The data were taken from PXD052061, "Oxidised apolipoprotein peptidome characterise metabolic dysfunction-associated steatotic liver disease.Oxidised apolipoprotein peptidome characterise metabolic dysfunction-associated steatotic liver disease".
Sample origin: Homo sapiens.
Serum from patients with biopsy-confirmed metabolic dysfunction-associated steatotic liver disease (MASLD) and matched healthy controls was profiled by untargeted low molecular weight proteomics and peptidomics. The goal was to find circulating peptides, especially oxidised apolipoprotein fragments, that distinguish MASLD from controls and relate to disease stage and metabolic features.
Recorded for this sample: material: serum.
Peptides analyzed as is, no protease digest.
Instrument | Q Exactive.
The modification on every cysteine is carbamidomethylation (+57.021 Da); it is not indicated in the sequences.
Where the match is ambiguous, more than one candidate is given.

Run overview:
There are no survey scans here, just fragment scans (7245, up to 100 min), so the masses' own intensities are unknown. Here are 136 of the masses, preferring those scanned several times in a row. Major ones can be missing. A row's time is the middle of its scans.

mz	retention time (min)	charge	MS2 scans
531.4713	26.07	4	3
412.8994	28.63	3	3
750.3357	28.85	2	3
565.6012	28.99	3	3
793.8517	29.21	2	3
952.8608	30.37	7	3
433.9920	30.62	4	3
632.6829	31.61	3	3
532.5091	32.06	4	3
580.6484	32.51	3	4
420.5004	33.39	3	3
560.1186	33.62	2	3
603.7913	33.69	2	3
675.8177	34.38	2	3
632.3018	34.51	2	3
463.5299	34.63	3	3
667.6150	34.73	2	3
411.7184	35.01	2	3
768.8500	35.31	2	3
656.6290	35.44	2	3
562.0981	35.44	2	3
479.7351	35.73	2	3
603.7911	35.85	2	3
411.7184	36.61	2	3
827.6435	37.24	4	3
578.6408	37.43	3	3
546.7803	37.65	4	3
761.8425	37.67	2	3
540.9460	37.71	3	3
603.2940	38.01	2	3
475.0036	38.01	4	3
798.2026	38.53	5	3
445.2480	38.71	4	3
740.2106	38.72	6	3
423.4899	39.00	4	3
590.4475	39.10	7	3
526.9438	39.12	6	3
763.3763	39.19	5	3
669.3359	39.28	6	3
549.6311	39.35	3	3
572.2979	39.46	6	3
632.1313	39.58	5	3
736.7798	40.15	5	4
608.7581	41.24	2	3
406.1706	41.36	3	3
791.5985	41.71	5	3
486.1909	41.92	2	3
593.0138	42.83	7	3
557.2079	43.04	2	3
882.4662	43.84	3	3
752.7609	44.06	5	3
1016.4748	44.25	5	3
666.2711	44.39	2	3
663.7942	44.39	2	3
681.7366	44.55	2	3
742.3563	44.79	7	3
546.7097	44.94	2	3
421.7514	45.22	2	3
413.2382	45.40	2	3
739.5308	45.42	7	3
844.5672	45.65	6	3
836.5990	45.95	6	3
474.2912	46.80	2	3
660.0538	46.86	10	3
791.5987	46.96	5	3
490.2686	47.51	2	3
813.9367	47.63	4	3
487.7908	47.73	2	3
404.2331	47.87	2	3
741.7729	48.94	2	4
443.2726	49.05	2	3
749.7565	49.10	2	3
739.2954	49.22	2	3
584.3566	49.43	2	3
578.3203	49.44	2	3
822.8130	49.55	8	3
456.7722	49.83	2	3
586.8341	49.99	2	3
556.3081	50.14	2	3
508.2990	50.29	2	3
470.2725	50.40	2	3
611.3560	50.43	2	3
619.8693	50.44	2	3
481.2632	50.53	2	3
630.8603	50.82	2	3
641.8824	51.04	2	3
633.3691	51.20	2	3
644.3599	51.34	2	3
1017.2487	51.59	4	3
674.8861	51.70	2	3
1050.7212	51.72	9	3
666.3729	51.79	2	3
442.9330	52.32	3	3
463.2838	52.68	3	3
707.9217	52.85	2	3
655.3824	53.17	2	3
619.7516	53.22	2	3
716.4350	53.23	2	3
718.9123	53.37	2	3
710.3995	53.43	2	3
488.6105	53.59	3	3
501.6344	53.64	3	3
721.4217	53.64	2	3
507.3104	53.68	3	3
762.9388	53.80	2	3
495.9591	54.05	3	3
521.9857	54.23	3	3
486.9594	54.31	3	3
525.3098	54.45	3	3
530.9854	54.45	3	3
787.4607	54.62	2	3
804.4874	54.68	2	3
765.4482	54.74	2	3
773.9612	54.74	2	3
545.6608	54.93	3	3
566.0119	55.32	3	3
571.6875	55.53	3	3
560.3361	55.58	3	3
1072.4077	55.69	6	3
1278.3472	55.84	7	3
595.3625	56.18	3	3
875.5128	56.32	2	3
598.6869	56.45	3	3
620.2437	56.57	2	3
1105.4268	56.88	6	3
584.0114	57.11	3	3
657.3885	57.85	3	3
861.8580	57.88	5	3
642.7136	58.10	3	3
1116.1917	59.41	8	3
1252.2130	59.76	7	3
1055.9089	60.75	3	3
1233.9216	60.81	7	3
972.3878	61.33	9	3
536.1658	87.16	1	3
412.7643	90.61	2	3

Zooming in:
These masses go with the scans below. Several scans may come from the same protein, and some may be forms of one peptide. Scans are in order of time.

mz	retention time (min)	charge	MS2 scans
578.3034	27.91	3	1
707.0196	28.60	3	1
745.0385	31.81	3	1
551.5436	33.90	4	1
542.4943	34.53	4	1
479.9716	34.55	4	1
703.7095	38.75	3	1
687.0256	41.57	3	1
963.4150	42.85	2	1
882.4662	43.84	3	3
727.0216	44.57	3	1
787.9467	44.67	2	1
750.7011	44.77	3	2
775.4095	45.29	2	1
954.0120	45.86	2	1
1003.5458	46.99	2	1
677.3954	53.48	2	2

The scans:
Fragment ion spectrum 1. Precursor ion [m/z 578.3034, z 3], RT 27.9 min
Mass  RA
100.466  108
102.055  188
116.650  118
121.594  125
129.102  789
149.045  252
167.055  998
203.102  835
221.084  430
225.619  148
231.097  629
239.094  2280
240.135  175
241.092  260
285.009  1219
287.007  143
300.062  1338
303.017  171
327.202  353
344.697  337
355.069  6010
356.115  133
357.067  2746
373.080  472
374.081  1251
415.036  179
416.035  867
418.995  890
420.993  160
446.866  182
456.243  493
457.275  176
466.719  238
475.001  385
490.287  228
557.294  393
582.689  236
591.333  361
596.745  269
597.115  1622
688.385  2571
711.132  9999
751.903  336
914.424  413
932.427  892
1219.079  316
Candidate: TETQEKNTLPTKETI [90%]
Protein: Thymosin beta-10 (TMSB10, P63313)
Ions assigned:
ion	m/z
imm. E	102.055
a2	203.102
b2	231.097
y6++	344.697
b8++	466.719
y4	490.287
y5	591.333
y6	688.385
y13++	751.903
b8-H2O	914.424
b8	932.427

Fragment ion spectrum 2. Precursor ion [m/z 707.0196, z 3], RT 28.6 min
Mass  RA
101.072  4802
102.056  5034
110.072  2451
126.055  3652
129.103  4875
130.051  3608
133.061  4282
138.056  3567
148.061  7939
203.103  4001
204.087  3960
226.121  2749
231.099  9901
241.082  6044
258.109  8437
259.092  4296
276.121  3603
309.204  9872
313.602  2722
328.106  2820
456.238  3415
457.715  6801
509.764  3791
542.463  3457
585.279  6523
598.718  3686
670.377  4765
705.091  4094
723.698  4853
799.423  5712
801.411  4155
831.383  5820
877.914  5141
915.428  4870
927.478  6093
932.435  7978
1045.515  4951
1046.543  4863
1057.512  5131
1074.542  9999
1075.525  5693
Against scan 1, this peptide measures about 386.15 Da heavier. Shared peaks include that scan's b2 and b8. Shifted by that mass: that scan's y6 to 1074.542 (y9 here).
Candidate: TETQEKNTLPTKETIEQE [90%]
Protein: Thymosin beta-10 (TMSB10, P63313)
Ions assigned:
ion	m/z
imm. Q	101.072
imm. E	102.056
y1-H2O	130.051
y1	148.061
a2	203.103
b2	231.099
y2-H2O	258.109
y2-NH3	259.092
y2	276.121
b8-H2O++	457.715
internal PTKETI	670.377
b14++	801.411
b7	831.383
b8	932.435
b9	1045.515
y9-NH3	1057.512
y9	1074.542

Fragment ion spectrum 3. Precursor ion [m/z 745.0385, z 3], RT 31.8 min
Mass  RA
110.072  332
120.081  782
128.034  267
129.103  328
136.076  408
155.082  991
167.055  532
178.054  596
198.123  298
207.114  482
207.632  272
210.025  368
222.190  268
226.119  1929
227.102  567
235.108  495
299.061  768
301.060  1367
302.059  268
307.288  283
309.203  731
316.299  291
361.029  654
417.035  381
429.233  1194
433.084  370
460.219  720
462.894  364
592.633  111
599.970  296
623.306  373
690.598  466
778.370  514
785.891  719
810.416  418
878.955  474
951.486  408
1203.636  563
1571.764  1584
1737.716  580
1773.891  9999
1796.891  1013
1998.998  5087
Candidate: FSPGAPGGSGSQPNQKLGHPEAL [90%]
Protein: Zyxin (ZYX, Q15942)
Ions assigned:
ion	m/z
imm. H	110.072
imm. F	120.081
internal PG	155.082
internal QP-CO	198.123
a2	207.114
internal QP	226.119
internal PE	227.102
b2	235.108
y4	429.233
b5	460.219
y6	623.306
y16++	810.416
y20++	951.486
y11	1203.636
y18	1773.891
y21	1998.998

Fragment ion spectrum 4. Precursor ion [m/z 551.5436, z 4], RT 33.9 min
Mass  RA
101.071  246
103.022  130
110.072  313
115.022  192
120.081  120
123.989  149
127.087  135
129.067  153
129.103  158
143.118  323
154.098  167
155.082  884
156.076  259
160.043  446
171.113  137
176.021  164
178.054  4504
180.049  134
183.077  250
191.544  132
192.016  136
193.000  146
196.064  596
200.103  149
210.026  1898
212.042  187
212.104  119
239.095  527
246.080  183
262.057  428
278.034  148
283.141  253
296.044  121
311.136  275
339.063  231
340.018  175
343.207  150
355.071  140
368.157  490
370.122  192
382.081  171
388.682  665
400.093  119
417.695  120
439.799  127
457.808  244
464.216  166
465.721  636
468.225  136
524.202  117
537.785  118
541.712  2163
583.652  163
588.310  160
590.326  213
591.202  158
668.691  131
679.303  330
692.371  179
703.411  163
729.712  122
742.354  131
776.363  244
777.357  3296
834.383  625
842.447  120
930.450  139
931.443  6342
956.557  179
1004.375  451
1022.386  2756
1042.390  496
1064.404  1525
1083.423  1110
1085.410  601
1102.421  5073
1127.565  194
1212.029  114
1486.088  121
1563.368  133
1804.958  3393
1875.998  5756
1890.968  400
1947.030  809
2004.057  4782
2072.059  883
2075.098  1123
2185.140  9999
Candidate: QAGAAGSRMNFRPGVLSSRQL [90%]
Protein: Inter-alpha-trypsin inhibitor heavy chain H4 (ITIH4, Q14624)
Ions assigned:
ion	m/z
a1	101.071
imm. F	120.081
b2-NH3	183.077
b2	200.103
b4-NH3	311.136
y6-H2O++	343.207
y5	590.326
y19+++	668.691
y20+++	692.371
y6	703.411
y9	956.557
y16	1804.958
y17	1875.998
y18	1947.030
y19	2004.057
b20	2072.059
y20	2075.098

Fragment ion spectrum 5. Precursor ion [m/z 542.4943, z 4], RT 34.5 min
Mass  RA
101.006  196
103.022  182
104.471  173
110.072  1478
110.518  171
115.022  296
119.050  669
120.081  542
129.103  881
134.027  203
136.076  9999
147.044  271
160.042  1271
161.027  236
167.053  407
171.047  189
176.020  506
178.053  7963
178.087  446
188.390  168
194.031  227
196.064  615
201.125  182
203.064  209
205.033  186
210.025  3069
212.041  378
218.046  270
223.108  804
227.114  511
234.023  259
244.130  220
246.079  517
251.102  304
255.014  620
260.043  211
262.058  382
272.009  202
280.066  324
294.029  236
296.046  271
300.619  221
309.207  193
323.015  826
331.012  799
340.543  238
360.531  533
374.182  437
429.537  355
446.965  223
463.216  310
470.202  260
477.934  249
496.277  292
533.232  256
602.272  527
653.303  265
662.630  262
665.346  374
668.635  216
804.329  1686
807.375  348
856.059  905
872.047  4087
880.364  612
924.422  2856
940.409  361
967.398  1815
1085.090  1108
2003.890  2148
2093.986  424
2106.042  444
Candidate: YSDMREANYIGSDKYFHA [90%]
Protein: Serum amyloid A-1 protein (SAA1, P0DJI8) (or a close relative)
Ions assigned:
ion	m/z
imm. H	110.072
imm. F	120.081
imm. Y	136.076
a2	223.108
y2	227.114
b2	251.102
y3	374.182
y5	665.346
y17+++	668.635
y8	924.422
b8	967.398
y17	2003.890

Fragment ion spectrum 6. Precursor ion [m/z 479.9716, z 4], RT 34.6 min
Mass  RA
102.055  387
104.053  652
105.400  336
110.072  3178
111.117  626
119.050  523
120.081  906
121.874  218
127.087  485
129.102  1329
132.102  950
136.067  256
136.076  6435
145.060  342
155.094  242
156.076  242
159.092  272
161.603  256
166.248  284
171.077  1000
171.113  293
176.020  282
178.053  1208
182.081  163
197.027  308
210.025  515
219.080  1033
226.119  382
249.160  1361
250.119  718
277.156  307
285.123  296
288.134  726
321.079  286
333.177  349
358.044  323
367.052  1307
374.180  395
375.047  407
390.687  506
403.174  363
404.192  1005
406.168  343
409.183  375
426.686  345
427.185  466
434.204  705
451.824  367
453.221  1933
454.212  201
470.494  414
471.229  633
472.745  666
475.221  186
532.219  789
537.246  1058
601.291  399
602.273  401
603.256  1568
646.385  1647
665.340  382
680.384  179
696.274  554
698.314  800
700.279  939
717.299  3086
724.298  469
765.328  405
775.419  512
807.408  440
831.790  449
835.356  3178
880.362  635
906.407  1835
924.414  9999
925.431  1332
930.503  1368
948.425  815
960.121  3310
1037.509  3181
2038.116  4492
Against scan 5, this peptide measures about 250.09 Da lighter. Shared peaks include that scan's y3, y5 and y8. Moved by the same mass: that scan's b8 to 717.299 (b6 here).
Candidate: DMREANYIGSDKYFHA [99%]
Protein: Serum amyloid A-1 protein (SAA1, P0DJI8) (or a close relative)
Ions assigned:
ion	m/z
imm. E	102.055
imm. M	104.053
imm. H	110.072
imm. F	120.081
imm. Y	136.076
internal GS	145.060
internal IG	171.113
a2	219.080
internal YI-CO	249.160
internal YI	277.156
y5++	333.177
y3	374.180
y6++	390.687
b3	403.174
y7++	434.204
internal REAN	471.229
b4	532.219
y4	537.246
b5	603.256
y5	665.340
b6-NH3	700.279
b6	717.299
b7	880.362
y8-H2O	906.407
y8	924.414
y9	1037.509

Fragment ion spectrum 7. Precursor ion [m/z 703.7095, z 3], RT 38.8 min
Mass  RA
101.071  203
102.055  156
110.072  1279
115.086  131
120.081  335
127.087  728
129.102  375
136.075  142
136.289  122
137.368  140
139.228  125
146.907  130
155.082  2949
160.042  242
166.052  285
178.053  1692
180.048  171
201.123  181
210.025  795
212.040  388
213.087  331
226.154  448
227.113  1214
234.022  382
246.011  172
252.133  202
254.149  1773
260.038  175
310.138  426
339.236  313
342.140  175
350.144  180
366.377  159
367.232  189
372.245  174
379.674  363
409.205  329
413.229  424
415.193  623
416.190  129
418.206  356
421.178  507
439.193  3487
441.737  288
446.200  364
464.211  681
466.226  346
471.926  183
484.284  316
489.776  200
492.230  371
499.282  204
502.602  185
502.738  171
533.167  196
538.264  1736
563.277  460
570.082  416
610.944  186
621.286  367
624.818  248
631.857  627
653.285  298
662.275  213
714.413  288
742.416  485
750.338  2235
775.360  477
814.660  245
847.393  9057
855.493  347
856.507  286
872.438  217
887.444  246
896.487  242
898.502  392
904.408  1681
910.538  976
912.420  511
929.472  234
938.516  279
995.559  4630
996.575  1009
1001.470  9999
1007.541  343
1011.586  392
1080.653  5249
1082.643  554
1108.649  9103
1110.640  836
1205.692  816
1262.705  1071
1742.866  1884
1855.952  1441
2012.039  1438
Candidate: PGVLSSRQLGLPGPPDVPDHA [99%]
Protein: Inter-alpha-trypsin inhibitor heavy chain H4 (ITIH4, Q14624)
Ions assigned:
ion	m/z
imm. Q	101.071
imm. H	110.072
a2	127.087
b2	155.082
internal LS	201.123
internal PD	213.087
a3	226.154
y2	227.113
internal PGP	252.133
b3	254.149
internal PPD	310.138
a4	339.236
y3	342.140
internal PDH	350.144
b4	367.232
internal PPDV	409.205
b8++	413.229
y8-H2O++	415.193
y4-H2O	421.178
y4	439.193
internal PGPPD	464.211
b10-NH3++	489.776
y10-H2O++	492.230
y5	538.264
internal PGPPDV	563.277
internal PPDVPD	621.286
b13++	631.857
y6	653.285
y7	750.338
y8	847.393
y9	904.408
b10	995.559
y10	1001.470
a11	1080.653
b11	1108.649
b12	1205.692
b13	1262.705
y17	1742.866
y18	1855.952
y20	2012.039

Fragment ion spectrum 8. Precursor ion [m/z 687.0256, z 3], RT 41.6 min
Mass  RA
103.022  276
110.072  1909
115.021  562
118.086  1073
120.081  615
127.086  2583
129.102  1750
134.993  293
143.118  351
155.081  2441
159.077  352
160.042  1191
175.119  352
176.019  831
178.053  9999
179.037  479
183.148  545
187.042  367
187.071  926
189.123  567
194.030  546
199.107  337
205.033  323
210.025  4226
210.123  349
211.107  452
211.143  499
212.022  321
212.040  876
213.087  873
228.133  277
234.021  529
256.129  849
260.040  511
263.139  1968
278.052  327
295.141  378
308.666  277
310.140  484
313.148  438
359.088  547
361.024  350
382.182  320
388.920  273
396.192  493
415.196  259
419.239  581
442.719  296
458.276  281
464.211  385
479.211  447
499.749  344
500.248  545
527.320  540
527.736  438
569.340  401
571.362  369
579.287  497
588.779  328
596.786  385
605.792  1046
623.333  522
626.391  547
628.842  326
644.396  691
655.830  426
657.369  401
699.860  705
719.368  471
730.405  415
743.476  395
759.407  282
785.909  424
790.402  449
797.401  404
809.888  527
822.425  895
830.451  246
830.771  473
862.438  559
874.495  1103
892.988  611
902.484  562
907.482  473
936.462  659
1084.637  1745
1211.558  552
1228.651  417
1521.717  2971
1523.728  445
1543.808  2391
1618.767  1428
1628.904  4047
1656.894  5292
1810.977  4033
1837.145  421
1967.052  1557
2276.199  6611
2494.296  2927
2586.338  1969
Candidate: GPTGTGESKCPLMVKVLDAV [99%]
Protein: Transthyretin (TTR, P02766)
Ions assigned:
ion	m/z
y1	118.086
a2	127.086
b2	155.081
y2	189.123
a3	228.133
b3	256.129
b4-H2O	295.141
b4	313.148
b5-H2O	396.192
b10-H2O++	479.211
b11-H2O++	527.736
y6-H2O	626.391
y6	644.396
y13++	730.405
y7	743.476
y14-H2O++	785.909
y8	874.495
y10	1084.637

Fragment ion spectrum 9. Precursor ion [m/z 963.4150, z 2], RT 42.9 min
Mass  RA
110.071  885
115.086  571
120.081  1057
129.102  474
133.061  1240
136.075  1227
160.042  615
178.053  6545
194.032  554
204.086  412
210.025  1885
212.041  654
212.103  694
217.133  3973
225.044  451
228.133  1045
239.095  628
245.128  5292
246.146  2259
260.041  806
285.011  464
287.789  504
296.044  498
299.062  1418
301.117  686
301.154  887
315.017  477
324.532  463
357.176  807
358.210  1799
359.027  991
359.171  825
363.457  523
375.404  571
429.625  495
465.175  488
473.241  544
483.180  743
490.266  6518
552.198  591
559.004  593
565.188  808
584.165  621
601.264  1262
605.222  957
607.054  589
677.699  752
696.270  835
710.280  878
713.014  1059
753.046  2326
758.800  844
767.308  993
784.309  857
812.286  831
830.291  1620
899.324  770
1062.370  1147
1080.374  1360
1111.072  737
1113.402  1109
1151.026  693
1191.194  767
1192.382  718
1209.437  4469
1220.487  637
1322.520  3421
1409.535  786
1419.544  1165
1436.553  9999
Candidate: ESHESMESYELNPFIN [99%]
Protein: Matrix Gla protein (MGP, P08493)
Ions assigned:
ion	m/z
imm. H	110.071
imm. F	120.081
y1	133.061
imm. Y	136.075
internal NP	212.103
internal PF-CO	217.133
y2-H2O	228.133
internal PF	245.128
y2	246.146
internal ELN	357.176
internal PFI	358.210
internal NPF	359.171
b4-H2O	465.175
y4-NH3	473.241
b4	483.180
y4	490.266
b5-H2O	552.198
b10++	605.222
b12-NH3++	710.280
b13-NH3++	758.800
b13++	767.308
b7-H2O	812.286
b7	830.291
b8-H2O	899.324
b9-H2O	1062.370
b9	1080.374
b10	1209.437
b11	1322.520
b12-NH3	1419.544
b12	1436.553

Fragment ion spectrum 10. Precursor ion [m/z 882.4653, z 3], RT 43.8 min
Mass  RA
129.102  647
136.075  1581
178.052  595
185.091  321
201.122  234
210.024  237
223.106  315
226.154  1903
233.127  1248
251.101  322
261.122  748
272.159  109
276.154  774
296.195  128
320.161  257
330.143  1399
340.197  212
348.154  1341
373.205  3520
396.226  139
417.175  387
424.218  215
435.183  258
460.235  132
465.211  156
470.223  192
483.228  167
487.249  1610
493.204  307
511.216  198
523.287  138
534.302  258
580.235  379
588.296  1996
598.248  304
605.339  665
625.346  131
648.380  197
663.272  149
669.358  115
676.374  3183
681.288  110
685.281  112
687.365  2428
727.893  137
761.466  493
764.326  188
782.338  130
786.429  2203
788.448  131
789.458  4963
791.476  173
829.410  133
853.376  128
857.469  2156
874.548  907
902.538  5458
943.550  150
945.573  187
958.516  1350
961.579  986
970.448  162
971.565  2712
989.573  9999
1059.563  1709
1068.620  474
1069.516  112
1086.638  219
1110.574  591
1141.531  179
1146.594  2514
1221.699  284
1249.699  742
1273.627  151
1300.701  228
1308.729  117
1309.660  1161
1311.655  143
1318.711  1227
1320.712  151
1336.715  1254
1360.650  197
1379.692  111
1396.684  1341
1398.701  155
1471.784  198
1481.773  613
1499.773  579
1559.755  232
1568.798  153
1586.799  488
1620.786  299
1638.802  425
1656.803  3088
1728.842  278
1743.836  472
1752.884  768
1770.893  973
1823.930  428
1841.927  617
Candidate: RYTIAALLSPYSYSTTAVVTNPKE [99%]
Protein: Transthyretin (TTR, P02766)
Ions assigned:
ion	m/z
imm. Y	136.075
internal SP	185.091
internal LS	201.122
internal YS-CO	223.106
internal PK	226.154
internal PY-CO	233.127
internal YS	251.101
internal PY	261.122
internal TAV	272.159
y2	276.154
internal SPY-H2O	330.143
internal NPK	340.197
internal SPY	348.154
y3	373.205
internal SPYS	435.183
y4-NH3	470.223
y4	487.249
internal PYSY	511.216
b4	534.302
y5	588.296
internal PYSYS	598.248
b5	605.339
b11++	625.346
a6	648.380
y6-H2O	669.358
b6	676.374
y6	687.365
a7	761.466
y7	786.429
b7	789.458
y8	857.469
a8	874.548
b8	902.538
y9	958.516
a9	961.579
b9-H2O	971.565
b9	989.573
y10	1059.563
b10-H2O	1068.620
b10	1086.638
y11	1146.594
a11	1221.699
b11	1249.699
a12	1308.729
y12	1309.660
b12-H2O	1318.711
b12	1336.715
y13	1396.684
a13	1471.784
b13-H2O	1481.773
b13	1499.773
y14	1559.755
b14-H2O	1568.798
b14	1586.799
y15-H2O	1638.802
y15	1656.803
y16	1743.836
b16-H2O	1770.893
b17-H2O	1841.927

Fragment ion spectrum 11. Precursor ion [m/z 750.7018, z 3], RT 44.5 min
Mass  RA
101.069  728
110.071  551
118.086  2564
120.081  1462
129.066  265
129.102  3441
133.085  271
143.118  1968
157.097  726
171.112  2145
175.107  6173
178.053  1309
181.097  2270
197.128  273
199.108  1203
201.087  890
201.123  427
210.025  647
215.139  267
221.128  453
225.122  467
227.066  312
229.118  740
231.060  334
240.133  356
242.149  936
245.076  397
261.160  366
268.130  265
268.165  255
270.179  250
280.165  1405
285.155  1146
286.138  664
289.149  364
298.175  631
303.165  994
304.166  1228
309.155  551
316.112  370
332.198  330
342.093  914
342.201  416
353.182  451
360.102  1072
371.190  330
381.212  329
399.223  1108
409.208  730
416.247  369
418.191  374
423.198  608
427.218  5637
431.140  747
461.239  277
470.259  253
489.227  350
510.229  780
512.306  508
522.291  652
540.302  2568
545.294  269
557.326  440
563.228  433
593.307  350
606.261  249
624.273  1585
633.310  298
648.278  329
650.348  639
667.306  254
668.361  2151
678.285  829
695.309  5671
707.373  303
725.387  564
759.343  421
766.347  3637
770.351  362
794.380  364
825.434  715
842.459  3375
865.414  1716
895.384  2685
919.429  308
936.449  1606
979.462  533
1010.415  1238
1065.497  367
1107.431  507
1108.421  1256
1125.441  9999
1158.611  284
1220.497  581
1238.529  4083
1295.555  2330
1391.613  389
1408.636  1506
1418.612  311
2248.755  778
Candidate: AVPPNNSNAAEDDLPTVELQGV [99%]
Protein: Coagulation factor XIII A chain (F13A1, P00488)
Ions assigned:
ion	m/z
imm. Q	101.069
y1	118.086
a2	143.118
y2-H2O	157.097
b2	171.112
y2	175.107
b3	268.165
internal PTV-H2O	280.165
y3-H2O	285.155
y3-NH3	286.138
internal PTV	298.175
y3	303.165
internal PPN	309.155
internal AED	316.112
internal EDD-H2O	342.093
internal VEL	342.201
internal ELQ-H2O	353.182
internal EDD	360.102
internal ELQ	371.190
y4-NH3	399.223
y4	416.247
internal PPNN	423.198
internal DLPT	427.218
internal AEDD	431.140
internal VELQ	470.259
internal PPNNS	510.229
internal PTVEL	540.302
y5	545.294
b6	593.307
internal PPNNSN	624.273
internal PTVELQ	668.361
b8	794.380
y8-NH3	825.434
y8	842.459
b9	865.414
b10-NH3	919.429
b10	936.449
b11	1065.497
b13	1295.555
b14-NH3	1391.613
b14	1408.636

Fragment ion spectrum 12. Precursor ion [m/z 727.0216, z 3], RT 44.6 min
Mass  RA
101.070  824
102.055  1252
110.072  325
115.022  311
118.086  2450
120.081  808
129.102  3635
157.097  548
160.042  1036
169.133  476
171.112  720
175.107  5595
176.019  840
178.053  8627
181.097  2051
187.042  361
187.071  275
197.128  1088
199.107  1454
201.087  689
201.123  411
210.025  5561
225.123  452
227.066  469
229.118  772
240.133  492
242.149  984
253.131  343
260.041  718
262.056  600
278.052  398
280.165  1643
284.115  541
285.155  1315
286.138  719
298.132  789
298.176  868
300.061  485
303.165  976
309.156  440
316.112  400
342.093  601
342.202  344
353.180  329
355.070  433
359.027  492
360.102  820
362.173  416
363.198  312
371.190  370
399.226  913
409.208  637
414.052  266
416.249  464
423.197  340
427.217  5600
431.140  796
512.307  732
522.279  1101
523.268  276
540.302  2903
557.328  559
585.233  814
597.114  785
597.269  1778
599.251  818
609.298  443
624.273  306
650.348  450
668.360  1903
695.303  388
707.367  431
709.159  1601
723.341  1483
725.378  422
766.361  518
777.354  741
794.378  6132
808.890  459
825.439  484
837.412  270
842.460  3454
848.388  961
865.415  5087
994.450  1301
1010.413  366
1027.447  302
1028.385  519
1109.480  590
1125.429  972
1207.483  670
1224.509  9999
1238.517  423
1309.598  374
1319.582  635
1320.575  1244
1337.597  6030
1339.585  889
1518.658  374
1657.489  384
Against scan 11, this peptide measures about 71.04 Da lighter. Shared peaks include that scan's y1, y2, y3, y4 and y8. Moved by the same mass: that scan's b3 to 197.128 (b2 here), b8 to 723.341 (b7 here), b9 to 794.378 (b8 here), b10 to 865.415 (b9 here), b11 to 994.450 (b10 here).
Candidate: VPPNNSNAAEDDLPTVELQGV [99%]
Protein: Coagulation factor XIII A chain (F13A1, P00488)
Ions assigned:
ion	m/z
imm. Q	101.070
imm. E	102.055
y1	118.086
y2-H2O	157.097
a2	169.133
internal PT-CO	171.112
y2	175.107
internal PT-H2O	181.097
b2	197.128
internal PT	199.107
internal AE	201.087
internal TV	201.123
internal DL	229.118
internal LQ	242.149
internal PTV-H2O	280.165
y3-H2O	285.155
y3-NH3	286.138
internal PTV	298.176
y3	303.165
internal PPN	309.156
internal AED	316.112
internal EDD-H2O	342.093
internal VEL	342.202
internal ELQ-H2O	353.180
internal EDD	360.102
internal ELQ	371.190
y4-NH3	399.226
y4	416.249
internal PPNN	423.197
internal DLPT	427.217
internal AEDD	431.140
internal PTVEL	540.302
b6	609.298
internal PPNNSN	624.273
internal PTVELQ	668.360
b7	723.341
b8-NH3	777.354
b8	794.378
y8-NH3	825.439
y8	842.460
b9-NH3	848.388
b9	865.415
b10	994.450
b11	1109.480
b12-NH3	1207.483
b12	1224.509
a13	1309.598
b13-H2O	1319.582
b13-NH3	1320.575
b13	1337.597
b15-NH3	1518.658

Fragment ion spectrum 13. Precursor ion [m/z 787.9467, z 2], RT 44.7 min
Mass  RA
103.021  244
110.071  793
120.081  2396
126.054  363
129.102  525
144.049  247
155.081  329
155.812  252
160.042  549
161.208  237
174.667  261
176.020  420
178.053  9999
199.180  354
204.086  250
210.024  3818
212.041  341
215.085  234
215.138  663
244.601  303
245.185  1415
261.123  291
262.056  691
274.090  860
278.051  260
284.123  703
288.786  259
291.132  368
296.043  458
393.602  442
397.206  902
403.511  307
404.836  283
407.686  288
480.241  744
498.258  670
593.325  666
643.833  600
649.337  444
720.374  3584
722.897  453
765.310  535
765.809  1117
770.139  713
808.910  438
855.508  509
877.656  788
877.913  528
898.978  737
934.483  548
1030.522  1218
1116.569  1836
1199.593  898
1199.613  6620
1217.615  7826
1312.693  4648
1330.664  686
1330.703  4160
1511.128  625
Candidate: PYM[+15.9949]KLAPGELTIIL [90%]
Protein: Apolipoprotein B-100 (APOB, P04114)
Ions assigned:
ion	m/z
internal PG	155.081
internal LT	215.138
y2	245.185
b2	261.123
internal PGE	284.123
internal PGEL	397.206
internal PGELT	498.258
b5	649.337
b6	720.374
y8	855.508
b10	1116.569
b11-H2O	1199.613
b11	1217.615
b12-H2O	1312.693
b12	1330.703

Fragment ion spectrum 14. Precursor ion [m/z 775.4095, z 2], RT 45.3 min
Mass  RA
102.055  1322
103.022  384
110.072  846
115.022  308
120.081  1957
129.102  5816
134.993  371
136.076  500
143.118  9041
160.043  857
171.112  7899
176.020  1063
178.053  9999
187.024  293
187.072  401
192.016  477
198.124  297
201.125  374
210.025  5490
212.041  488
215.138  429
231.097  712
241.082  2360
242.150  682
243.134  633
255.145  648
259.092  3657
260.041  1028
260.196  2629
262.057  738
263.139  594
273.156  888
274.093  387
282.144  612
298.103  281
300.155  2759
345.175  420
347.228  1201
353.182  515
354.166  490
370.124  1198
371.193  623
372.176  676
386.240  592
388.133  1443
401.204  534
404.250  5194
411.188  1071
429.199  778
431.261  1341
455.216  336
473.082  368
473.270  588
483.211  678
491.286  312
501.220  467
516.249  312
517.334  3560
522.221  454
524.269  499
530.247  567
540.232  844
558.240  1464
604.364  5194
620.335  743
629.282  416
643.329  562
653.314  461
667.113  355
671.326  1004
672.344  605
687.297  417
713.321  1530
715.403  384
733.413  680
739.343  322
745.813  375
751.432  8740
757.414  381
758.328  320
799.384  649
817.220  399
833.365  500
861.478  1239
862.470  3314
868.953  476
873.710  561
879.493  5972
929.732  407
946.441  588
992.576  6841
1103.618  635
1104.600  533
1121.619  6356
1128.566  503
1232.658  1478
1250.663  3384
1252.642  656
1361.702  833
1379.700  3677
Candidate: GLEEELQFSLGSKI [99%]
Protein: Complement C4-A (C4A, P0C0L4) (or a close relative)
Ions assigned:
ion	m/z
imm. E	102.055
imm. F	120.081
a2	143.118
b2	171.112
internal SL	201.125
internal LE-CO	215.138
internal EE-CO	231.097
internal EE-H2O	241.082
internal LQ	242.150
internal LE	243.134
internal GSK-H2O	255.145
internal EE	259.092
y2	260.196
internal GSK	273.156
b3-H2O	282.144
b3	300.155
internal SLGS	345.175
y3	347.228
internal ELQ-H2O	353.182
internal LEE-H2O	354.166
internal EEE-H2O	370.124
internal ELQ	371.193
internal LEE	372.176
y4-H2O	386.240
internal EEE	388.133
a4	401.204
y4	404.250
b4-H2O	411.188
b4	429.199
internal LEEE	501.220
y5	517.334
a5	530.247
b5-H2O	540.232
b5	558.240
y6	604.364
a6	643.329
b6-H2O	653.314
b6	671.326
y7	751.432
b7	799.384
y8-H2O	861.478
y8-NH3	862.470
y8	879.493
b8	946.441
y9	992.576
y10-H2O	1103.618
y10-NH3	1104.600
y10	1121.619
b10-H2O	1128.566
y11-H2O	1232.658
y11	1250.663
y12-H2O	1361.702
y12	1379.700

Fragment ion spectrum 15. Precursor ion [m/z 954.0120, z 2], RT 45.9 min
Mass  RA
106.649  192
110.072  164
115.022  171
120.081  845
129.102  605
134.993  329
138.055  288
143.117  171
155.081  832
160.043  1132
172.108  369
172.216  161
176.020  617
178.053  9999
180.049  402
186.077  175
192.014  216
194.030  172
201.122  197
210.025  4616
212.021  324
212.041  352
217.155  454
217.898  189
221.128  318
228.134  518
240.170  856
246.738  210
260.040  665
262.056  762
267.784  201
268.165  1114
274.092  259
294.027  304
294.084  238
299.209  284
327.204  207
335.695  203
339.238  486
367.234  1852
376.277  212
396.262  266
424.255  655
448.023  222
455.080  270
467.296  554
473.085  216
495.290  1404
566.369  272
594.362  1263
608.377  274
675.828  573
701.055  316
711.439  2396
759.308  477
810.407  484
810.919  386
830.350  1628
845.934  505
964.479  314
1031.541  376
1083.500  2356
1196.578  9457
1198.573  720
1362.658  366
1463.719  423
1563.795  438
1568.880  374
Candidate: KEGEEADAPGVIPGIVGAVV [90%]
Protein: CD99 antigen (CD99, P14209)
Ions assigned:
ion	m/z
y2	217.155
internal VGA	228.134
internal IPG	268.165
y4-H2O	327.204
internal PGVI	367.234
internal PGIVG	424.255
internal PGIVGA	495.290
b14++	675.828
y8	711.439
b7	759.308
b17++	810.407
b8	830.350
b18++	845.934
b11	1083.500
b12	1196.578
b15	1463.719

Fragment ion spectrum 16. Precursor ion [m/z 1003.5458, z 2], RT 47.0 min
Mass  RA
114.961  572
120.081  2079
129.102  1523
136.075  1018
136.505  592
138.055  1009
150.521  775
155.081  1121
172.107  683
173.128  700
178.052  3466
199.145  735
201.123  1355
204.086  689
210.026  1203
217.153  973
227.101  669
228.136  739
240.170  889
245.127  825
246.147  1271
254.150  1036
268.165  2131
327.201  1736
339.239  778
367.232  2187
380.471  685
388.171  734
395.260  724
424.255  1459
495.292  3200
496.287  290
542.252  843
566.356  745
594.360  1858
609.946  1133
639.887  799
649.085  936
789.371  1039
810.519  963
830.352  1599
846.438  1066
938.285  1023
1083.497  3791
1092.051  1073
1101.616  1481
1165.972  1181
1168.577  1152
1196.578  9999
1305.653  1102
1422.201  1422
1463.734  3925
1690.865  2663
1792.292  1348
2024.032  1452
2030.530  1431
Compared with scan 15, this peptide measures about 99.07 Da heavier. Recurring here: scan 15's b8, b11, b12, b15 and y2. Shifted by that mass: that scan's y8 to 810.519 (y9 here).
Candidate: KEGEEADAPGVIPGIVGAVVV [90%]
Protein: CD99 antigen (CD99, P14209)
Ions assigned:
ion	m/z
y2-H2O	199.145
y2	217.153
internal VGA	228.136
internal PGV	254.150
internal IPG	268.165
internal GIVG	327.201
internal PGVI	367.232
internal PGIVG	424.255
internal PGIVGA	495.292
b11++	542.252
y9	810.519
b8	830.352
b11	1083.497
a12	1168.577
b12	1196.578
b15	1463.734
b18	1690.865

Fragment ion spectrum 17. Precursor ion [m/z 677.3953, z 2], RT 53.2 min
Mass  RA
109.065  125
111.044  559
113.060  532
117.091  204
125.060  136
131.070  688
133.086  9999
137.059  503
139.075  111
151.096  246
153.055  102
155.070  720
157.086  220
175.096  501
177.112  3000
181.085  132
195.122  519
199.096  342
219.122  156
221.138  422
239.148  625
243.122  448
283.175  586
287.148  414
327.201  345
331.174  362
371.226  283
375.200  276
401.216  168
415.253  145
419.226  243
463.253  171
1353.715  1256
Candidate: unidentified

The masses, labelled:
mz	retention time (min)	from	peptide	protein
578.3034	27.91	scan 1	TETQEKNTLPTKETI	TMSB10
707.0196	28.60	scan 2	TETQEKNTLPTKETIEQE	TMSB10
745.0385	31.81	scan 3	FSPGAPGGSGSQPNQKLGHPEAL	ZYX
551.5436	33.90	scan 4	QAGAAGSRMNFRPGVLSSRQL	ITIH4
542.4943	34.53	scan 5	YSDMREANYIGSDKYFHA	SAA1 (or a close relative)
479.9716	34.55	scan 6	DMREANYIGSDKYFHA	SAA1 (or a close relative)
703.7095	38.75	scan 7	PGVLSSRQLGLPGPPDVPDHA	ITIH4
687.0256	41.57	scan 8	GPTGTGESKCPLMVKVLDAV	TTR
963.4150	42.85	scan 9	ESHESMESYELNPFIN	MGP
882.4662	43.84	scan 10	RYTIAALLSPYSYSTTAVVTNPKE	TTR
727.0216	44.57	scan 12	VPPNNSNAAEDDLPTVELQGV	F13A1
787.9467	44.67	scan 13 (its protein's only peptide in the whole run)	PYM[+15.9949]KLAPGELTIIL	APOB (rests on one peptide)
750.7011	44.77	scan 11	AVPPNNSNAAEDDLPTVELQGV	F13A1
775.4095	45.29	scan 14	GLEEELQFSLGSKI	C4A (or a close relative)
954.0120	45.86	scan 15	KEGEEADAPGVIPGIVGAVV	CD99
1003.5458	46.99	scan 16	KEGEEADAPGVIPGIVGAVVV	CD99
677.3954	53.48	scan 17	likely an ethoxylated polymer, in a series 44.026 Da apart in neutral mass	-

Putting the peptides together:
- Scans 1 and 2: 2 peptides of Thymosin beta-10 (TMSB10, P63313). These scans cover residues 21-38 of its 44 residues.
- Scans 4 and 7: 2 peptides of Inter-alpha-trypsin inhibitor heavy chain H4 (ITIH4, Q14624). These scans cover residues 650-682 of its 930 residues.
- Scans 5 and 6: 2 peptides of Serum amyloid A-1 protein (SAA1, P0DJI8). These scans cover residues 39-56 of its 122 residues. Each could also come from a close relative.
- Scans 8 and 10: 2 peptides of Transthyretin (TTR, P02766). These scans cover residues 21-40 and 124-147 of its 147 residues.
- Scans 11 and 12: 2 peptides of Coagulation factor XIII A chain (F13A1, P00488). These scans cover residues 14-35 of its 732 residues.
- Scans 15 and 16: 2 peptides of CD99 antigen (CD99, P14209). These scans cover residues 116-136 of its 185 residues.